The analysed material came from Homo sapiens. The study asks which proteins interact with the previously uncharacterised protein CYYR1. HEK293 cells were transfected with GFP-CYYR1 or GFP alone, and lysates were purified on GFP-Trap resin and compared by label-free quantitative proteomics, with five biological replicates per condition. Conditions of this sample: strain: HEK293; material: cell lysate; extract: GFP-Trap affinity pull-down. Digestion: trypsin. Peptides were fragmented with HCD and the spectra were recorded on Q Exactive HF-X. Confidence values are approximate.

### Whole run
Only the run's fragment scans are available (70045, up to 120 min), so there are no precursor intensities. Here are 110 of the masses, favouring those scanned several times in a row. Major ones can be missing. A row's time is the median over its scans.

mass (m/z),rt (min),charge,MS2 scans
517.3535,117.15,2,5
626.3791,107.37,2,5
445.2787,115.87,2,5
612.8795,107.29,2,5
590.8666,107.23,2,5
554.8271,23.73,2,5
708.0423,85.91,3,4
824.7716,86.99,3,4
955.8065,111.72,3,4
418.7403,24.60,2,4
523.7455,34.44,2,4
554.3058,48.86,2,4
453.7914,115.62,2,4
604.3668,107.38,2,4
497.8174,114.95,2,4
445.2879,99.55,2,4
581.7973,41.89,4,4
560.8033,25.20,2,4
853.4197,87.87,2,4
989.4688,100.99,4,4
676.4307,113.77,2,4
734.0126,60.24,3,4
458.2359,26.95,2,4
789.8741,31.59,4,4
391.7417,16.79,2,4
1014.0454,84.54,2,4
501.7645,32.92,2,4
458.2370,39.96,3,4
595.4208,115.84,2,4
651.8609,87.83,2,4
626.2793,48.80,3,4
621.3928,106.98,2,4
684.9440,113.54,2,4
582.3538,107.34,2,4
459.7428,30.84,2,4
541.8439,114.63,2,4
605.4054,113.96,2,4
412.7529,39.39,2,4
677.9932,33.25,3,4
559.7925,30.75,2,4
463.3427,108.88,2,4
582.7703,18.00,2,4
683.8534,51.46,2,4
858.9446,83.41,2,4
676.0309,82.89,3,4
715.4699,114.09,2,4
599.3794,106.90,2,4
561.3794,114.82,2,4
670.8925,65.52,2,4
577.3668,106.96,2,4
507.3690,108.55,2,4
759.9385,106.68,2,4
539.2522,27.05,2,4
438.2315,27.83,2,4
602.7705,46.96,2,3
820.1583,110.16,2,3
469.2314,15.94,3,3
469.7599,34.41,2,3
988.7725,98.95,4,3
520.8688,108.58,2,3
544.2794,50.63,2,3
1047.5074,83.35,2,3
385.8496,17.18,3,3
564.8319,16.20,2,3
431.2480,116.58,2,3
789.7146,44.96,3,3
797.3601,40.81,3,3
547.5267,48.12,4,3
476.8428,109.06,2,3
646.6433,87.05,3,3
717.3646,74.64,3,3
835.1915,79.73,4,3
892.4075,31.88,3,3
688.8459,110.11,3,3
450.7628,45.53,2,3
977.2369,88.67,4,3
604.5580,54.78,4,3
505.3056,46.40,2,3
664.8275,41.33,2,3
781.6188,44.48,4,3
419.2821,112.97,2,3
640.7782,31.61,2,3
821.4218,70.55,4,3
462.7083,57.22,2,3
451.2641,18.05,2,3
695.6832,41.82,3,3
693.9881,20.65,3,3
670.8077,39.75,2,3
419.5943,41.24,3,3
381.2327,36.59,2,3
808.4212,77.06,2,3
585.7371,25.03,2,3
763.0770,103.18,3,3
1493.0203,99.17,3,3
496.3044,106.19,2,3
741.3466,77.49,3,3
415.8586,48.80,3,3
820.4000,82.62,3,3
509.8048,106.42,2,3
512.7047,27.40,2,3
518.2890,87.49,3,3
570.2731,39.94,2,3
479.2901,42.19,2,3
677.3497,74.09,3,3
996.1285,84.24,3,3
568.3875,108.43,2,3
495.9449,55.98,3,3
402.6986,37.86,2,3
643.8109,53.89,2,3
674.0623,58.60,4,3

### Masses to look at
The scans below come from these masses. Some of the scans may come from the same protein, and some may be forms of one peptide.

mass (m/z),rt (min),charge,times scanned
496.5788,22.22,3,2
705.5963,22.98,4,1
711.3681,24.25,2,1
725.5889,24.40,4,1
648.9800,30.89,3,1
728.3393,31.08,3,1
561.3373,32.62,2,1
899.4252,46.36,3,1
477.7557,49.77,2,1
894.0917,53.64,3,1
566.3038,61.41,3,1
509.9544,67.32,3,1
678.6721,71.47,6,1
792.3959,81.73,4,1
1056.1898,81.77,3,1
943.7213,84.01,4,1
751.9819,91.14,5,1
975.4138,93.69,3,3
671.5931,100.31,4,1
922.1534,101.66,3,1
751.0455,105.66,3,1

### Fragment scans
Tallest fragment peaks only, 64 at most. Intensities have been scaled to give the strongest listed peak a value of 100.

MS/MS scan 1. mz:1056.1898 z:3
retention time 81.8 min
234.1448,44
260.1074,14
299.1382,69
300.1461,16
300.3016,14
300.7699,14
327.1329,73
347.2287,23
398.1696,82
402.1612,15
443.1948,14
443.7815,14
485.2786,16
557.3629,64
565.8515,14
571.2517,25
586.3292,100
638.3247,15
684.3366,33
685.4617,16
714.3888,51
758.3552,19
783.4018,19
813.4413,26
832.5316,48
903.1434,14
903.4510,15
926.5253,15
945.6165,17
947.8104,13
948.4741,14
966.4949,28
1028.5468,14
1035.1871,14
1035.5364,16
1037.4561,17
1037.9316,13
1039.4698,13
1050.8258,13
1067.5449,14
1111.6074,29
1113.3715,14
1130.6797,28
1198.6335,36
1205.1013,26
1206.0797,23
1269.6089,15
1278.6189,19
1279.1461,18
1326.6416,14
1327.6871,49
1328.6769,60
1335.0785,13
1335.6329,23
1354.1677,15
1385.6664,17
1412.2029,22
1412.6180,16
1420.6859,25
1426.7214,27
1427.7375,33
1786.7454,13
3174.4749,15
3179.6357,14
Call: YYAVNFPMRDGIDDESYGQIFKPIISK [90%]
Identified fragments: 234.14 y2, 299.14 a2, 327.13 b2, 347.23 y3, 398.17 b3, 557.36 y5, 565.85 y10 2+, 685.46 y6, 758.36 b6, 832.53 y7, 945.62 y8, 1130.68 y10, 1205.10 y21 2+, 1278.62 y22 2+, 1326.64 y23-H2O 2+, 1412.20 y25-NH3 2+, 1786.75 b15

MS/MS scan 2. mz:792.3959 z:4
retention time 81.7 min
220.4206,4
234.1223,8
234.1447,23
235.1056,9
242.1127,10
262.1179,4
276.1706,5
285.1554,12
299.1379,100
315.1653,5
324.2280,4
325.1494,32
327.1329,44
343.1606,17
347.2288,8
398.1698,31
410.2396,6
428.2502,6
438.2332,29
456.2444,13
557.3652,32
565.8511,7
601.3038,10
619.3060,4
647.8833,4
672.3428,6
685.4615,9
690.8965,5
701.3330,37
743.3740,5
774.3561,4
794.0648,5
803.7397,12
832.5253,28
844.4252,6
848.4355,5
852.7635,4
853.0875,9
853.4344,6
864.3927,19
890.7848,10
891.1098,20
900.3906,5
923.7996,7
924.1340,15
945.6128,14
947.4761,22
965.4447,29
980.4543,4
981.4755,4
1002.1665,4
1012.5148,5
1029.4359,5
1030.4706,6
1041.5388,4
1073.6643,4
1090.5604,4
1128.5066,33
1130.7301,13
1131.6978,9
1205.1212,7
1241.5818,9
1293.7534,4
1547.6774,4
The same neutral mass as scan 1, in a different charge state and at about the same time. Recurring here: that scan's b3, y2, y3, y5, y6, y7, y8 and y10 2+.
Call: YYAVNFPMRDGIDDESYGQIFKPIISK [99%]
Identified fragments: 234.12 internal NF-CO, 234.14 y2, 235.11 internal YA, 262.12 internal NF, 276.17 internal FK, 285.16 internal AVN, 299.14 a2, 324.23 internal PII, 327.13 b2, 347.23 y3, 398.17 b3, 557.37 y5, 565.85 y10 2+, 685.46 y6, 690.90 y12 2+, 803.74 y21 3+, 832.53 y7, 852.76 y22 3+, 890.78 y23 3+, 923.80 y24 3+, 924.13 y24 3+ M+1, 945.61 y8, 947.48 y25 3+, 1073.66 y9, 1293.75 y11

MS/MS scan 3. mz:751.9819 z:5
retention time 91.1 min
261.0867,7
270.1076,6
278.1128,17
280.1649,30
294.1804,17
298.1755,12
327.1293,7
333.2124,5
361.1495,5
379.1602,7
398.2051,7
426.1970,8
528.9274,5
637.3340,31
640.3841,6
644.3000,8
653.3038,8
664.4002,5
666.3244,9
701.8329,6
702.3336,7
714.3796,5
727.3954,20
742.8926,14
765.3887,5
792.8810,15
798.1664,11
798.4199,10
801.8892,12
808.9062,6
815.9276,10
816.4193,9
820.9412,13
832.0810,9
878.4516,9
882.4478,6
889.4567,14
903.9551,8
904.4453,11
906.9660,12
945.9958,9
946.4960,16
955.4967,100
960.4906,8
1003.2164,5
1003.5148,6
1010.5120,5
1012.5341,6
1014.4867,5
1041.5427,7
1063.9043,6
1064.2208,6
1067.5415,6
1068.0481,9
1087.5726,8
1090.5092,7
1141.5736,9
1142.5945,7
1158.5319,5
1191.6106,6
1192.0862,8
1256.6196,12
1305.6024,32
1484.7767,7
Call: SQAEDVRVEGSFPVTMLPGDGVGPELMHAVKEVFK [90%]
Identified fragments: 270.11 b3-NH3, 280.16 internal PVT-H2O, 294.18 y2, 298.18 internal PVT, 327.13 internal PGDG, 426.20 internal PGDGV, 637.33 y18 3+, 644.30 b12-H2O 2+, 653.30 b12 2+, 701.83 b13 2+, 702.33 b13 2+ M+1, 714.38 y12 2+, 742.89 y13 2+, 792.88 b15-H2O 2+, 801.89 b15 2+, 820.94 y15 2+, 878.45 y16 2+, 906.97 y17 2+, 946.50 y18-H2O 2+, 955.50 y18 2+, 1003.51 y19-NH3 2+, 1014.49 b9, 1158.53 b11, 1305.60 b12, 1484.78 y13

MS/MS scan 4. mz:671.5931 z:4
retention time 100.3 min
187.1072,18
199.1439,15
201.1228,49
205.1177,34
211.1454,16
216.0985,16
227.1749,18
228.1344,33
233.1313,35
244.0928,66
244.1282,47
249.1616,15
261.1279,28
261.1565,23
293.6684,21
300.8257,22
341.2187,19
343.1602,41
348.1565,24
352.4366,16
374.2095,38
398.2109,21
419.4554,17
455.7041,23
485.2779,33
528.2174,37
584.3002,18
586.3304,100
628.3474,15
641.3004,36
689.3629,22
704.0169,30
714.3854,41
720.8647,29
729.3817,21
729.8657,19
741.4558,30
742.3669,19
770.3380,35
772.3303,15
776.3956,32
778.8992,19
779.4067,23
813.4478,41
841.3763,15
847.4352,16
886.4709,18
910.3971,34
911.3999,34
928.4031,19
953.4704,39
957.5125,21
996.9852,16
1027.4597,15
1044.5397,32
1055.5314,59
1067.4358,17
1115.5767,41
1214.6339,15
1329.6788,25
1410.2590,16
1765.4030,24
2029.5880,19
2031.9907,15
Call: HFNELEASVVVQDVASALDFLHNK picked at isotope +1 [99%]
Identified fragments: 244.13 y2-NH3, 261.16 y2, 343.16 internal VQD, 398.21 y3, 455.70 b8-H2O 2+, 528.22 b4, 641.30 b5, 720.86 y13-NH3 2+, 770.34 b6, 778.90 y14 2+, 779.41 y14 2+ M+1, 841.38 b7, 886.47 y7, 910.40 b8-H2O, 911.40 b8-H2O M+1, 928.40 b8, 957.51 y8, 1027.46 b9, 1044.54 y9, 1115.58 y10, 1214.63 y11, 1329.68 y12

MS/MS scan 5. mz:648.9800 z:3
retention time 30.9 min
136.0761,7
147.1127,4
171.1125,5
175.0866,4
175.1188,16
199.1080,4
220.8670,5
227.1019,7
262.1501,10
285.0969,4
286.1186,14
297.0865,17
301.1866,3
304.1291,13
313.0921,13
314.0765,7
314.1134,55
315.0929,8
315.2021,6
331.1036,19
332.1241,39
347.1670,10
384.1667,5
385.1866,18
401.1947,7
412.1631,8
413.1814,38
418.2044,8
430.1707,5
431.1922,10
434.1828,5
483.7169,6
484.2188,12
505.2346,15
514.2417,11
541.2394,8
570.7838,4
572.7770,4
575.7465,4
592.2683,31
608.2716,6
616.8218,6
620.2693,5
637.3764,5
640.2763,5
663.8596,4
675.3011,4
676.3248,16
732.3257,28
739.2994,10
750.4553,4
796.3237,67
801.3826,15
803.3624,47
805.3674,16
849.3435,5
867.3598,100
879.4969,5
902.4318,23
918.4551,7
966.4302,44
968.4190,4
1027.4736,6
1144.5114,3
Call: RKGEGGTDPELEGELDSR [90%]
Identified fragments: 175.12 y1, 262.15 y2, 401.19 b8 2+, 505.23 b10-H2O 2+, 514.24 b10 2+, 570.78 b11 2+, 572.78 y10 2+, 676.32 y6, 801.38 b8, 805.37 y7, 918.46 y8, 1027.47 b10

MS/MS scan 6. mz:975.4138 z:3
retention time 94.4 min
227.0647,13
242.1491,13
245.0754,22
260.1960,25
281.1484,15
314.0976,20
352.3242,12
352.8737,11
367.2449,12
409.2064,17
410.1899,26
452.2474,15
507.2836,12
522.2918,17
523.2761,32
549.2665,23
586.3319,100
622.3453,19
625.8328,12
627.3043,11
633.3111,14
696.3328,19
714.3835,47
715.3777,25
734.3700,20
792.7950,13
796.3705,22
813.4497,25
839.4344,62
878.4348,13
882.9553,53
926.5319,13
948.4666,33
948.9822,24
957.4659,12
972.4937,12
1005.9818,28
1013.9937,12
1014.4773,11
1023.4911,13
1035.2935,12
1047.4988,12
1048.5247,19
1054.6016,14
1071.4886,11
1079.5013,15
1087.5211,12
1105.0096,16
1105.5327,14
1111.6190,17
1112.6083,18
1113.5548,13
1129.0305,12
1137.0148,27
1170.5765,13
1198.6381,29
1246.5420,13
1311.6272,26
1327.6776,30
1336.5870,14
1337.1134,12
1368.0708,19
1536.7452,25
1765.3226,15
Call: [Acetyl]-MEDSM[Oxidation]DM[Oxidation]DMSPLRPQNYLFGCELK [50%]; else [Acetyl]-M[Oxidation]EDSMDM[Oxidation]DMSPLRPQNYLFGCELK [30%]; else [Acetyl]-M[Oxidation]EDSM[Oxidation]DMDMSPLRPQNYLFGCELK [10%]
Too few site-determining ions to place the modification firmly.
Identified fragments (best match): 260.20 y2, 367.24 internal PLR, 549.27 y5, 696.33 y6, 734.37 y12 2+, 839.43 y14 2+, 882.96 y15 2+, 948.47 y16 2+, 1005.98 y17 2+, 1047.50 y18-CH4SO 2+, 1079.50 y18 2+, 1105.01 y19-CH4SO 2+, 1137.01 y19 2+, 1311.63 y11

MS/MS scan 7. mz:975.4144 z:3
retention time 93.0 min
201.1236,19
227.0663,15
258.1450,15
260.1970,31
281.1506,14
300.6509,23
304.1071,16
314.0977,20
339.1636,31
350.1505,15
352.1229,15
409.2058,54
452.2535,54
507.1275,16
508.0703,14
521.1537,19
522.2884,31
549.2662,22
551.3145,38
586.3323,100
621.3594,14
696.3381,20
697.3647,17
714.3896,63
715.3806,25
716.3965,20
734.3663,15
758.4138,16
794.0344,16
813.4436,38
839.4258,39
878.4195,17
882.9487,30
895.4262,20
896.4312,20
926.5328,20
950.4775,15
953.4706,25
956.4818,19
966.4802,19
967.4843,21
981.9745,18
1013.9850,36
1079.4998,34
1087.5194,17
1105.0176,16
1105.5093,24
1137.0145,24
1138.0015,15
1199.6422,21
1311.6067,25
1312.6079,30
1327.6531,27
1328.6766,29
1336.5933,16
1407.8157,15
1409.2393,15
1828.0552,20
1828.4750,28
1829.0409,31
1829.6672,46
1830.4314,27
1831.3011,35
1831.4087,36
Call: [Acetyl]-M[Oxidation]EDSMDMDM[Oxidation]SPLRPQNYLFGCELK [65%]; else [Acetyl]-MEDSM[Oxidation]DMDM[Oxidation]SPLRPQNYLFGCELK [20%]
Too few site-determining ions to place the modification firmly.
Identified fragments (best match): 260.20 y2, 521.15 b4, 549.27 y5, 696.34 y6, 734.37 y12 2+, 839.43 y14 2+, 882.95 y15 2+, 956.48 y16 2+, 1013.99 y17 2+, 1079.50 y18 2+, 1105.02 y19-CH4SO 2+, 1137.01 y19 2+, 1311.61 y11, 1312.61 y11 M+1

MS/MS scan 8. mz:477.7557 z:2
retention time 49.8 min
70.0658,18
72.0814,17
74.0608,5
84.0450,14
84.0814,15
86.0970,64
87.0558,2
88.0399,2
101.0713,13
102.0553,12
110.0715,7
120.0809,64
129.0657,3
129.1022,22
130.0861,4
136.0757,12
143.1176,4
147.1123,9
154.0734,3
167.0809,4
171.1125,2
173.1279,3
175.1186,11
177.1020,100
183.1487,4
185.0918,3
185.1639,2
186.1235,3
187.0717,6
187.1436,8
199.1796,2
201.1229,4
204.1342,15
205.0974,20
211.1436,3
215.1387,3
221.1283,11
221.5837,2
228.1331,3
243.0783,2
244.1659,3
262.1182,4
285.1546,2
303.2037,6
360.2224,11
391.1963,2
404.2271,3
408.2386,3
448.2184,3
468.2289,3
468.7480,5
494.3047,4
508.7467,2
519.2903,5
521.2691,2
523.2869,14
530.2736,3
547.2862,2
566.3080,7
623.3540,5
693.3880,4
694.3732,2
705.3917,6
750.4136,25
Call: GFGGIYGVGK [99%]
Identified fragments: 72.08 imm V, 84.08 imm K-NH3, 86.10 imm L/I, 120.08 imm F, 129.10 y1-H2O, 130.09 y1-NH3, 136.08 imm Y, 143.12 internal GI-CO, 147.11 y1, 171.11 internal GI, 177.10 a2, 186.12 y2-H2O, 204.13 y2, 205.10 b2, 228.13 internal GGI, 262.12 b3, 303.20 y3, 360.22 y4, 391.20 internal GGIY, 468.75 parent-H2O 2+, 523.29 y5, 693.39 y7, 750.41 y8

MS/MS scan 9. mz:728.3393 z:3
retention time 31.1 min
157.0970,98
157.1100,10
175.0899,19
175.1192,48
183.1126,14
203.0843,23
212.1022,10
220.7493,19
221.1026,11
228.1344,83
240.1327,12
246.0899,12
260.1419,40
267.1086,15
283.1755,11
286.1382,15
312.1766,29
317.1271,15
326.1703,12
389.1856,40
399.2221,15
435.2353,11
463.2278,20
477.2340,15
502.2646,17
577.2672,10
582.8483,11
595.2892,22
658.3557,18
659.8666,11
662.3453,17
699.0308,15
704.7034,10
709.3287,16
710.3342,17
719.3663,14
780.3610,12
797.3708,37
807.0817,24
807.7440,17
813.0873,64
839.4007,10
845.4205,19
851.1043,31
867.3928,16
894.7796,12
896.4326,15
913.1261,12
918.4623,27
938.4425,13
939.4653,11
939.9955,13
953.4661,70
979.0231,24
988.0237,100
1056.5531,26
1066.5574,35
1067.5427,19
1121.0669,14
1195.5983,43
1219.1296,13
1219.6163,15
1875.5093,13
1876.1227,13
Call: RHEVTICNYEASANPADHR [90%]
Identified fragments: 175.12 y1, 312.18 y2, 477.23 b8 2+, 595.29 y5, 709.33 y6, 780.36 y7, 867.39 y8, 938.44 y9, 953.47 b8

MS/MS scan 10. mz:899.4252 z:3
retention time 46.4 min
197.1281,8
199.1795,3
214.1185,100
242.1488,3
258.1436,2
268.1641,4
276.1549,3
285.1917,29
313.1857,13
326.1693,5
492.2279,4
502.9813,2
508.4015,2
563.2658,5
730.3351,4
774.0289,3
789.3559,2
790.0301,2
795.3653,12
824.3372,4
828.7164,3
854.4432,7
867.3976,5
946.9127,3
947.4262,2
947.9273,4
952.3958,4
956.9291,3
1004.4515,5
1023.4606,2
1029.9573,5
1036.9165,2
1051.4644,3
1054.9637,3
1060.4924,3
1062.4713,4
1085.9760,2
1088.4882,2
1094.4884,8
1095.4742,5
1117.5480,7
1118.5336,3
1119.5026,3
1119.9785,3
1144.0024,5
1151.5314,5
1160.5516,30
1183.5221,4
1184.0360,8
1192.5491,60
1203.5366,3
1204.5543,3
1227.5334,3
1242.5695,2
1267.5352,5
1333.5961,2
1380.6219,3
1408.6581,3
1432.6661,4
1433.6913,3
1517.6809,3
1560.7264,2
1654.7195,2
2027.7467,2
Call: AAAVPVEFQEHHLSEVQNM[Oxidation]ASEEK [99%]
Identified fragments: 197.13 internal VP, 214.12 b3, 242.15 internal AAV, 258.14 y2-H2O, 268.16 internal AVP, 276.15 y2, 285.19 a4, 313.19 b4, 326.17 internal PVE, 492.23 y4, 563.27 y5, 730.34 internal PVEFQE, 824.34 y7, 947.43 y16-H2O 2+, 947.93 y16-NH3 2+, 952.40 y8, 1029.96 y17 2+, 1051.46 y9, 1085.98 y18-NH3 2+, 1094.49 y18 2+, 1144.00 y19 2+, 1183.52 y20-H2O 2+, 1184.04 y20-NH3 2+, 1192.55 y20 2+, 1203.54 y11-CH4SO, 1267.54 y11, 1380.62 y12, 1517.68 y13, 1654.72 y14

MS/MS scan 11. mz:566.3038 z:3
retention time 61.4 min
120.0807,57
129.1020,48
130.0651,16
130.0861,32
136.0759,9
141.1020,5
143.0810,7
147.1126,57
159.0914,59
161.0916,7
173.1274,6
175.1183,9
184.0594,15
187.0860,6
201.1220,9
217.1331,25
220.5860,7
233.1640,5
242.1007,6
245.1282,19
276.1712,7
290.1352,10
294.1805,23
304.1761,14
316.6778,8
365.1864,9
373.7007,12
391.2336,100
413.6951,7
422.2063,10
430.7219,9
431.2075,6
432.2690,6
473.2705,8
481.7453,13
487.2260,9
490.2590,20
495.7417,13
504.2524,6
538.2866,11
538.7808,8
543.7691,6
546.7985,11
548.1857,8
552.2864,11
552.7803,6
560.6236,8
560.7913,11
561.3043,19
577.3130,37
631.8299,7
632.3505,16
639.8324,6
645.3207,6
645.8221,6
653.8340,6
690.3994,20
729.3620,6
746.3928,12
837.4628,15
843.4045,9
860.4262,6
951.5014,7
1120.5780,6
Call: RFKEANNFLWPFK [99%]
Identified fragments: 120.08 imm F, 129.10 y1-H2O, 130.09 y1-NH3, 147.11 y1, 159.09 imm W, 217.13 internal PF-CO, 245.13 internal PF, 276.17 y2-H2O, 294.18 y2, 304.18 b2, 316.68 b5 2+, 365.19 b6-NH3 2+, 373.70 b6 2+, 391.23 y3, 422.21 b7-NH3 2+, 430.72 b7 2+, 431.21 internal WPF, 432.27 b3, 495.74 b8-NH3 2+, 504.25 b8 2+, 552.29 b9-NH3 2+, 560.62 parent-NH3 3+, 560.79 b9 2+, 561.30 b4, 577.31 y4, 632.35 b5, 645.32 b10-NH3 2+, 645.82 b10-NH3 2+ M+1, 653.83 b10 2+, 690.40 y5, 729.36 b6-NH3, 746.39 b6, 837.46 y6, 843.40 b7-NH3, 860.43 b7, 951.50 y7, 1120.58 b9

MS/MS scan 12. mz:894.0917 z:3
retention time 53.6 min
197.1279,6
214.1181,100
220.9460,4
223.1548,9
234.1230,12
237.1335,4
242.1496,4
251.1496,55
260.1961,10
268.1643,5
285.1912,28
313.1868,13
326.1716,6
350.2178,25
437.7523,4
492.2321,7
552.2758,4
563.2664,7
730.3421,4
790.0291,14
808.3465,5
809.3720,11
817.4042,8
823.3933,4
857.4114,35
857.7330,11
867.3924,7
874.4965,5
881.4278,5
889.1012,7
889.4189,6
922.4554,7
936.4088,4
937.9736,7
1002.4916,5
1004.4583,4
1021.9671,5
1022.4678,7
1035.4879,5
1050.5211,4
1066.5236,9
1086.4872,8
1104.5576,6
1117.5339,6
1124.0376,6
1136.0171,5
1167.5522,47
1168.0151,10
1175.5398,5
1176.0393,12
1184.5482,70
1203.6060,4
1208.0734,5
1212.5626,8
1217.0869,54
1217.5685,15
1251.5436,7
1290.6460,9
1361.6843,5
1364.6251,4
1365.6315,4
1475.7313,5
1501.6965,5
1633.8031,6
Compared with scan 10, the neutral mass is about 16.00 Da lighter. Shared peaks include scan 10's b3, b4, y4 and y5. Moved by the same mass: scan 10's y7 to 808.35, y8 to 936.41, y11 to 1251.54, y12 to 1364.63, y13 to 1501.70.
Call: AAAVPVEFQEHHLSEVQNMASEEK [99%]
Identified fragments: 214.12 b3, 242.15 internal AAV, 268.16 internal AVP, 285.19 a4, 313.19 b4, 326.17 internal PVE, 492.23 y4, 563.27 y5, 730.34 internal PVEFQE, 808.35 y7, 823.39 b15 2+, 936.41 y8, 1021.97 y17 2+, 1022.47 y17 2+ M+1, 1035.49 y9, 1086.49 y18 2+, 1136.02 y19 2+, 1175.54 y20-H2O 2+, 1176.04 y20-NH3 2+, 1184.55 y20 2+, 1251.54 y11, 1364.63 y12, 1365.63 y12 M+1, 1501.70 y13

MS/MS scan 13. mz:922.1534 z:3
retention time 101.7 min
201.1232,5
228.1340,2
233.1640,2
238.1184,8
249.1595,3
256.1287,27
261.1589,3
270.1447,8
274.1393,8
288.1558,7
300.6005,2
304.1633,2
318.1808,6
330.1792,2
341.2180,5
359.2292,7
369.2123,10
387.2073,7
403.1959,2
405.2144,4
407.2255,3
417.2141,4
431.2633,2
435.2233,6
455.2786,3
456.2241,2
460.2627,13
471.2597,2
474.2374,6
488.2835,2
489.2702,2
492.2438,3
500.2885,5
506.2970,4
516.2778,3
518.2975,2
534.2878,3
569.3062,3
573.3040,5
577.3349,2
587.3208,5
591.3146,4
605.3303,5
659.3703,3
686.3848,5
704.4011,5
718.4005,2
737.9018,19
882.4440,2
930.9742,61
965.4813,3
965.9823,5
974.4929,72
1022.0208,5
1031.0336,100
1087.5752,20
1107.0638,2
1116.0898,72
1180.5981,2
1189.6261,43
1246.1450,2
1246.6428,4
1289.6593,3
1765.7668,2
Call: VSSLFGILSPSSDLTLSSVLWDRER [99%]
Identified fragments: 201.12 internal SL, 233.16 internal LF-CO, 256.13 b3-H2O, 261.16 internal LF, 270.14 internal SSL-H2O, 274.14 b3, 288.16 internal SSL, 304.16 y2, 318.18 internal LFG, 369.21 b4-H2O, 405.21 internal SLFG, 431.26 internal LFGI, 435.22 internal SSLF, 460.26 y3, 506.30 a5, 516.28 b5-H2O, 534.29 b5, 573.30 b6-H2O, 591.31 b6, 686.38 b7-H2O, 704.40 b7, 737.90 y12 2+, 882.44 y15 2+, 930.97 y16 2+, 965.48 y17-H2O 2+, 965.98 y17-NH3 2+, 974.49 y17 2+, 1022.02 y18-H2O 2+, 1031.03 y18 2+, 1087.58 y19 2+, 1107.06 y20-H2O 2+, 1116.09 y20 2+, 1180.60 y21-H2O 2+, 1189.63 y21 2+, 1246.15 y22 2+, 1246.64 y22 2+ M+1, 1289.66 y23 2+

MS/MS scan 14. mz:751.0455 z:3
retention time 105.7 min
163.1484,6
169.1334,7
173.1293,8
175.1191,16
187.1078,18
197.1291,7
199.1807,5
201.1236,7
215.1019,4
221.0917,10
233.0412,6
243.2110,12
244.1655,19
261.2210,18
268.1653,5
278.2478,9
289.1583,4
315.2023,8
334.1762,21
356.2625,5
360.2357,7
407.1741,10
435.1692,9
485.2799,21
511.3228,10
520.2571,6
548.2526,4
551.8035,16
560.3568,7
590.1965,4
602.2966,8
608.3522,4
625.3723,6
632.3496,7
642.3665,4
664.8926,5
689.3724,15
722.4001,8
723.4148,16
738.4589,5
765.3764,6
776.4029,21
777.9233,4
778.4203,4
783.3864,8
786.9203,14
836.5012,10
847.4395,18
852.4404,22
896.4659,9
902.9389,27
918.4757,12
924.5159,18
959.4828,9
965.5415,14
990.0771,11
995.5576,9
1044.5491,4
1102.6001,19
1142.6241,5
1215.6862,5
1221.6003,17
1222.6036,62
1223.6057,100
Call: YGIICM[Oxidation]E[Dehydrated]DLIHEIYTVGKR [80%]; else YGIICM[Oxidation]ED[Dehydrated]LIHEIYTVGKR [5%]; else anything else [15%]
Too few site-determining ions to place the modification firmly.
Identified fragments (best match): 175.12 y1, 221.09 b2, 334.18 b3, 360.24 y3, 551.80 y9 2+, 560.36 y5, 608.35 y10 2+, 664.89 y11 2+, 722.40 y12 2+, 723.41 y6, 777.92 y13 2+, 778.42 y13 2+ M+1, 836.50 y7, 902.94 y15 2+, 959.48 y16 2+, 965.54 y8, 1102.60 y9, 1215.69 y10

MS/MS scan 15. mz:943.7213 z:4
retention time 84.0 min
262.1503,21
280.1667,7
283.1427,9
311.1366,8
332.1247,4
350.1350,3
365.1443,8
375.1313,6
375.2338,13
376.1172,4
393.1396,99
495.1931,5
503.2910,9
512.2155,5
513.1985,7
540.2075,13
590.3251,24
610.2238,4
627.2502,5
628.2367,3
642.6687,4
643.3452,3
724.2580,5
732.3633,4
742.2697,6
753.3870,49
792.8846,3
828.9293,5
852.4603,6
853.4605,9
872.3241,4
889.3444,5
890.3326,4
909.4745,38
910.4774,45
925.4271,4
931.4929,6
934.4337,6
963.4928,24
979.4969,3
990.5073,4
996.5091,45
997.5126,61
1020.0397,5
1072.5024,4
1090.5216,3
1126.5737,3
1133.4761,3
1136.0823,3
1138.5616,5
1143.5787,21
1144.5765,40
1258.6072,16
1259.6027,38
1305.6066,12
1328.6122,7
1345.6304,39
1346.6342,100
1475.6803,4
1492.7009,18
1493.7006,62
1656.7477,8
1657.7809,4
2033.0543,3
Relative to scan 3, this peptide measures about 15.98 Da heavier. Recurring here: scan 3's b12. Moved by the same mass, divided by the ion's charge: that scan's y15 2+ to 828.93, y18 2+ to 963.49, y18 3+ to 642.67.
Call: SQAEDVRVEGSFPVTMLPGDGVGPELM[Oxidation]HAVKEVFK [60%]; else anything else [40%]
Identified fragments: 375.23 y6 2+, 513.20 b5-H2O, 642.67 y18 3+, 792.88 b15-H2O 2+, 828.93 y15 2+, 931.49 y18-CH4SO 2+, 963.49 y18 2+, 1020.04 y19 2+, 1136.08 y21 2+, 1305.61 b12

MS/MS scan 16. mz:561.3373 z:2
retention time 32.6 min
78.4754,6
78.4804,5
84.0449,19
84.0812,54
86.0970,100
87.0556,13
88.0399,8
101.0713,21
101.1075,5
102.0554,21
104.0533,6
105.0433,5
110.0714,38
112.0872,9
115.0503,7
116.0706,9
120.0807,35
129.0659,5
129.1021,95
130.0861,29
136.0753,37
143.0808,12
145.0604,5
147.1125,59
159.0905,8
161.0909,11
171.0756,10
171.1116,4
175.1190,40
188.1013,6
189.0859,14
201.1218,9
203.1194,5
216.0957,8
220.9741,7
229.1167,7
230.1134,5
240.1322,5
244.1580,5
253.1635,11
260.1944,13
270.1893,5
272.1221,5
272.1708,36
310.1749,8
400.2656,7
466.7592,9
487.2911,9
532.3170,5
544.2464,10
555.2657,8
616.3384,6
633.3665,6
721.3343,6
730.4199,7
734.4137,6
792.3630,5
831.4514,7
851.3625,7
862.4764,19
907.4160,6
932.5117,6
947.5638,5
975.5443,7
Call: RVYLTTQLK [98%]
Identified fragments: 84.04 imm Q-NH3, 84.08 imm K-NH3, 86.10 imm L/I, 101.07 imm Q, 101.11 imm K, 112.09 imm R-NH3, 129.10 y1-H2O, 130.09 y1-NH3, 136.08 imm Y, 147.11 y1, 260.19 y2, 532.32 b4, 616.34 b5-NH3, 633.37 b5, 734.41 b6, 862.48 b7, 947.56 y8-H2O, 975.54 b8

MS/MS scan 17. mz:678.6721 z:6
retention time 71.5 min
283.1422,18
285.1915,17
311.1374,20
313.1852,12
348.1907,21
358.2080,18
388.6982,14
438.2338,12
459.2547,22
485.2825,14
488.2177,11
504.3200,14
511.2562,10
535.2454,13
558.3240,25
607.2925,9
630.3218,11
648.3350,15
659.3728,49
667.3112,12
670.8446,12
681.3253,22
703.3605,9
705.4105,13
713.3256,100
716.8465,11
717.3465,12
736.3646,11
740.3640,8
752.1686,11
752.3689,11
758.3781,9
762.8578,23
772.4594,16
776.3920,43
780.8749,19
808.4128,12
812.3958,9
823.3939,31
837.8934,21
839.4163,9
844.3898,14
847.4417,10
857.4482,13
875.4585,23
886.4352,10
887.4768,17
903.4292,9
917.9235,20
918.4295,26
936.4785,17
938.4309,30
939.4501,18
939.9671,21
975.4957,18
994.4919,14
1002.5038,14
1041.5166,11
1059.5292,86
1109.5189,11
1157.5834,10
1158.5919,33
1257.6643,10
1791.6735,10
Call: AAAVPVEFQEHHLSEVQNMASEEKLEQVLSSMKENK [60%]; else anything else [40%]
Identified fragments: 285.19 a4, 313.19 b4, 703.36 y12 2+, 736.36 y6, 823.39 y7, 936.48 y8, 939.97 y16 2+, 975.50 y17 2+

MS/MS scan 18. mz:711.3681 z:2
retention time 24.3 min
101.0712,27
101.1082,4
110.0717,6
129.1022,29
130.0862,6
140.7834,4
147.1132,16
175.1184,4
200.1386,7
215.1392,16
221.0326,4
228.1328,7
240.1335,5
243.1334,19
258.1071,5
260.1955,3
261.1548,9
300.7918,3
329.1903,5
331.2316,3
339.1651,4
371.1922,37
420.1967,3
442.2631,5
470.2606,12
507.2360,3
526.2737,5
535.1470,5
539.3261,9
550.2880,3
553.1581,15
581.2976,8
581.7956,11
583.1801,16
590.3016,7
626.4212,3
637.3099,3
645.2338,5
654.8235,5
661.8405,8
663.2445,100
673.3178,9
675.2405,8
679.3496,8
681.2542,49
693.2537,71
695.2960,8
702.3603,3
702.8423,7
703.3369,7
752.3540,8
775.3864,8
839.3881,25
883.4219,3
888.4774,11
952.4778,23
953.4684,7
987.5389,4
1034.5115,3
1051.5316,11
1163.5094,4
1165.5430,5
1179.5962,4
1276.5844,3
Call: LEQVLSSM[Oxidation]KENK [99%]
Identified fragments: 101.07 imm Q, 101.11 imm K, 129.10 y1-H2O, 130.09 y1-NH3, 147.11 y1, 215.14 a2, 243.13 b2, 261.15 y2, 371.19 b3, 420.20 y7 2+, 442.26 a4, 470.26 b4, 526.27 y9 2+, 581.30 b10 2+, 581.80 y10-NH3 2+, 590.30 y10 2+, 654.82 y11 2+, 702.36 parent-H2O 2+, 702.84 parent-NH3 2+, 752.35 y6, 775.39 y7-CH4SO, 839.39 y7, 888.48 y8-CH4SO, 952.48 y8, 987.54 y9-CH4SO, 1034.51 y9-NH3, 1051.53 y9, 1179.60 y10

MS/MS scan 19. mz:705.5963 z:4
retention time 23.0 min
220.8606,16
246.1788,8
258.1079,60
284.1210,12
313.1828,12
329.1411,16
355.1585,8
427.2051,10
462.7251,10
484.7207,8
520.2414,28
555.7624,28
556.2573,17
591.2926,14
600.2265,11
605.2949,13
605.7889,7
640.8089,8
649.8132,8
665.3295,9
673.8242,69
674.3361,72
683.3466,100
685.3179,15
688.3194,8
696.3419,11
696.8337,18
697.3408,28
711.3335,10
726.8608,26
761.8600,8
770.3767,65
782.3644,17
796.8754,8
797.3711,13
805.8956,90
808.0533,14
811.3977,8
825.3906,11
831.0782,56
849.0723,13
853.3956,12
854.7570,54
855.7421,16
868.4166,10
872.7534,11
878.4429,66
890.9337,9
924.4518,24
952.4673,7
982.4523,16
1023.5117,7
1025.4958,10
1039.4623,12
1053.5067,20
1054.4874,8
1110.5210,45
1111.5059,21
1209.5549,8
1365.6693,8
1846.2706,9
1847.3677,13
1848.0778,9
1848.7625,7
Call: GEAAAERPGEAAVASSPSKANGQENGHVK [99%]
Identified fragments: 246.18 y2, 258.11 b3, 284.12 internal PGE, 313.18 internal PSK, 329.14 b4, 355.16 internal PGEA, 484.72 b10 2+, 520.24 b11 2+, 555.76 b12 2+, 605.29 b13 2+, 640.81 b14 2+, 665.33 y6-H2O, 674.34 y13-H2O 2+, 683.35 y6, 685.32 b7, 726.86 y14 2+, 761.86 y15-NH3 2+, 770.38 y15 2+, 782.36 b8, 797.37 y16-NH3 2+, 805.90 y16 2+, 811.40 y7, 831.08 y25 3+, 854.76 y26 3+, 868.42 y8, 878.44 y27 3+, 890.93 y18 2+, 982.45 y9, 1039.46 b11, 1053.51 y10, 1110.52 b12, 1365.67 y13

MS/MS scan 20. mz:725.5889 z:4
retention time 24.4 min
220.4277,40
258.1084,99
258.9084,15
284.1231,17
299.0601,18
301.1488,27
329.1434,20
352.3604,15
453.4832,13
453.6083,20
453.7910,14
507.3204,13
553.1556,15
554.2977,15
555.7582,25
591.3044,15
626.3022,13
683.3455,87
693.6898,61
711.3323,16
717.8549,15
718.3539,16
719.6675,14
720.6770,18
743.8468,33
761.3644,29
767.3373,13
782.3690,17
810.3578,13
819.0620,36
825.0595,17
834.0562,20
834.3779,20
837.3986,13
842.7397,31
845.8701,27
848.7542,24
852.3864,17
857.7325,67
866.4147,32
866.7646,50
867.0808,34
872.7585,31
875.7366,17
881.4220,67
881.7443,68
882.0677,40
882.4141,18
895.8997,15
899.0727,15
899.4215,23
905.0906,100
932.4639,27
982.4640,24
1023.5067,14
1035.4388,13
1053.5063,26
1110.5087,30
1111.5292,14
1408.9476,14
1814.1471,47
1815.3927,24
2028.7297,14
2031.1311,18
Relative to scan 19, this peptide measures about 79.97 Da heavier. The peaks in common include that scan's b3, b4, b8, b12, b12 2+, y6, y9 and y10. Moved by the same mass, divided by the ion's charge: scan 19's y15 2+ to 810.36, y16 2+ to 845.87, y25 3+ to 857.73, y26 3+ to 881.42, y27 3+ to 905.09.
Call: GEAAAERPGEAAVASS[Phospho]PSKANGQENGHVK [65%]; else GEAAAERPGEAAVASSPS[Phospho]KANGQENGHVK [25%]
Too few site-determining ions to place the modification firmly.
Identified fragments (best match): 258.11 b3, 284.12 internal PGE, 301.15 a4, 329.14 b4, 554.30 y5, 555.76 b12 2+, 591.30 y11 2+, 626.30 y12-NH3 2+, 683.35 y6, 711.33 y28 4+, 717.85 y14-H3PO4 2+, 718.35 y14-H3PO4 2+ M+1, 761.36 y15-H3PO4 2+, 782.37 b8, 810.36 y15 2+, 834.06 y24 3+, 845.87 y16 2+, 857.73 y25 3+, 881.42 y26 3+, 905.09 y27 3+, 982.46 y9, 1053.51 y10, 1110.51 b12

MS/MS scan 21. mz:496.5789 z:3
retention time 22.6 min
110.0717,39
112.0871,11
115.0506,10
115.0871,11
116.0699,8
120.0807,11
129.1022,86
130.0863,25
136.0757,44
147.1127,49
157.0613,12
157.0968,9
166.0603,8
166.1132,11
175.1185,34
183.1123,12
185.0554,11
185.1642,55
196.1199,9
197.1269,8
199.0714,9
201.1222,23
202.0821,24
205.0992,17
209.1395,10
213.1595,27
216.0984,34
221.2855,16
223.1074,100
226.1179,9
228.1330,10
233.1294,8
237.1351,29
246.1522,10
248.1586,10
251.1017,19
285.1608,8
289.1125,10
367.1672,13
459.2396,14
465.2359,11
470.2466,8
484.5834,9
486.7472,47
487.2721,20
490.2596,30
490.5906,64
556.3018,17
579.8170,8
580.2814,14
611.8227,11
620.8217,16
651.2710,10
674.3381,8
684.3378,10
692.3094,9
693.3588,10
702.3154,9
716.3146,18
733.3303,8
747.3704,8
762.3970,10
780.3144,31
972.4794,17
Call: SNSQVPQQSHFTK [99%]
Identified fragments: 110.07 imm H, 116.07 y2-NH3 2+, 120.08 imm F, 129.10 y1-H2O, 130.09 y1-NH3, 147.11 y1, 185.06 b2-NH3, 202.08 b2, 248.16 y2, 289.11 b3, 486.75 y8 2+, 747.37 y6, 972.48 y8

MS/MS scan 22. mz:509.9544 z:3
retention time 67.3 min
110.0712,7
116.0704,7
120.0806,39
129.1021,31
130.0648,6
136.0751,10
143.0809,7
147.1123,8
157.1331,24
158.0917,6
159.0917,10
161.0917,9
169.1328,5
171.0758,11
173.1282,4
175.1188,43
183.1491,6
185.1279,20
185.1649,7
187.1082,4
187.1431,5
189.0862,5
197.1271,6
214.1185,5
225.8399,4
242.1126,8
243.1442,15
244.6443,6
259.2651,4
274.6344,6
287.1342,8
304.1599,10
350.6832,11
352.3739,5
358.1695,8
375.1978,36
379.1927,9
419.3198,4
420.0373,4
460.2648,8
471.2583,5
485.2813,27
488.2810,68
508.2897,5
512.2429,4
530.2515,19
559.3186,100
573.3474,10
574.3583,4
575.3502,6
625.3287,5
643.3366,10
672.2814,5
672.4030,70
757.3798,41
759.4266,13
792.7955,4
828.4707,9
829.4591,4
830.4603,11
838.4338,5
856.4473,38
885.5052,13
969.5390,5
Call: DKGSAALGGVLALAER [98%]
Identified fragments: 143.08 internal AA, 157.13 internal AL-CO, 158.09 y1-NH3, 175.12 y1, 185.13 internal AL, 214.12 internal GGV, 244.64 y4 2+, 287.13 y2-NH3, 304.16 y2, 350.68 b8 2+, 358.17 y3-NH3, 375.20 y3, 379.19 b9 2+, 471.26 y4-NH3, 488.28 y4, 512.24 b6-H2O, 530.25 b6, 559.32 y5, 625.33 b7-H2O, 643.34 b7, 672.40 y6, 757.38 b9, 838.43 b10-H2O, 856.45 b10, 885.51 y9, 969.54 b11

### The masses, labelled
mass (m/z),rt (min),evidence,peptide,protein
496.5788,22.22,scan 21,SNSQVPQQSHFTK,TTF2
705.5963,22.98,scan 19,GEAAAERPGEAAVASSPSKANGQENGHVK,MARCKS
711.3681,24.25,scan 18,LEQVLSSM[Oxidation]KENK,IDH3B
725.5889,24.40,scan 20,GEAAAERPGEAAVASS[Phospho]PSKANGQENGHVK (site uncertain),MARCKS
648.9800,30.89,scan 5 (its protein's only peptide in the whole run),RKGEGGTDPELEGELDSR,ANAPC2 (rests on one peptide)
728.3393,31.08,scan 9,RHEVTICNYEASANPADHR,PITHD1
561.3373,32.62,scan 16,RVYLTTQLK,TTF2
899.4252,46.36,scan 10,AAAVPVEFQEHHLSEVQNM[Oxidation]ASEEK,IDH3B
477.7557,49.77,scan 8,GFGGIYGVGK,NPEPL1
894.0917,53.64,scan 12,AAAVPVEFQEHHLSEVQNMASEEK,IDH3B
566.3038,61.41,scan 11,RFKEANNFLWPFK,RPL7
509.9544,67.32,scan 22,DKGSAALGGVLALAER,MZT2A
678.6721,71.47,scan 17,AAAVPVEFQEHHLSEVQNMASEEKLEQVLSSMKENK (uncertain),"IDH3B, if the peptide is right"
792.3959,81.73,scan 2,YYAVNFPMRDGIDDESYGQIFKPIISK,HDAC2
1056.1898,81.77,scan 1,YYAVNFPMRDGIDDESYGQIFKPIISK,HDAC2
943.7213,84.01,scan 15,SQAEDVRVEGSFPVTMLPGDGVGPELM[Oxidation]HAVKEVFK (uncertain),"IDH3B, if the peptide is right"
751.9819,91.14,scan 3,SQAEDVRVEGSFPVTMLPGDGVGPELMHAVKEVFK,IDH3B
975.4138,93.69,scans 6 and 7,[Acetyl]-M[Oxidation]EDSMDMDM[Oxidation]SPLRPQNYLFGCELK (site uncertain),NPM1
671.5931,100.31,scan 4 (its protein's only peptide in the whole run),HFNELEASVVVQDVASALDFLHNK picked at isotope +1,MKNK2 (rests on one peptide)
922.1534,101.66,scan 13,VSSLFGILSPSSDLTLSSVLWDRER,NUP133
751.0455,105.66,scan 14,YGIICM[Oxidation]E[Dehydrated]DLIHEIYTVGKR (site uncertain),RPL7

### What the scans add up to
- Scans 3, 10, 12 and 18: 3 peptides of Isocitrate dehydrogenase [NAD] subunit beta, mitochondrial (IDH3B, O43837). These scans cover residues 38-108 of its 385 residues. Scans 15 and 17 may belong here too.
- Scans 11 and 14: 2 peptides of Large ribosomal subunit protein uL30 (RPL7, P18124). These scans cover residues 182-212 of its 248 residues.
- Scans 16 and 21: 2 peptides of Transcription termination factor 2 (TTF2, Q9UNY4). These scans cover residues 414-422 and 469-481 of its 1162 residues.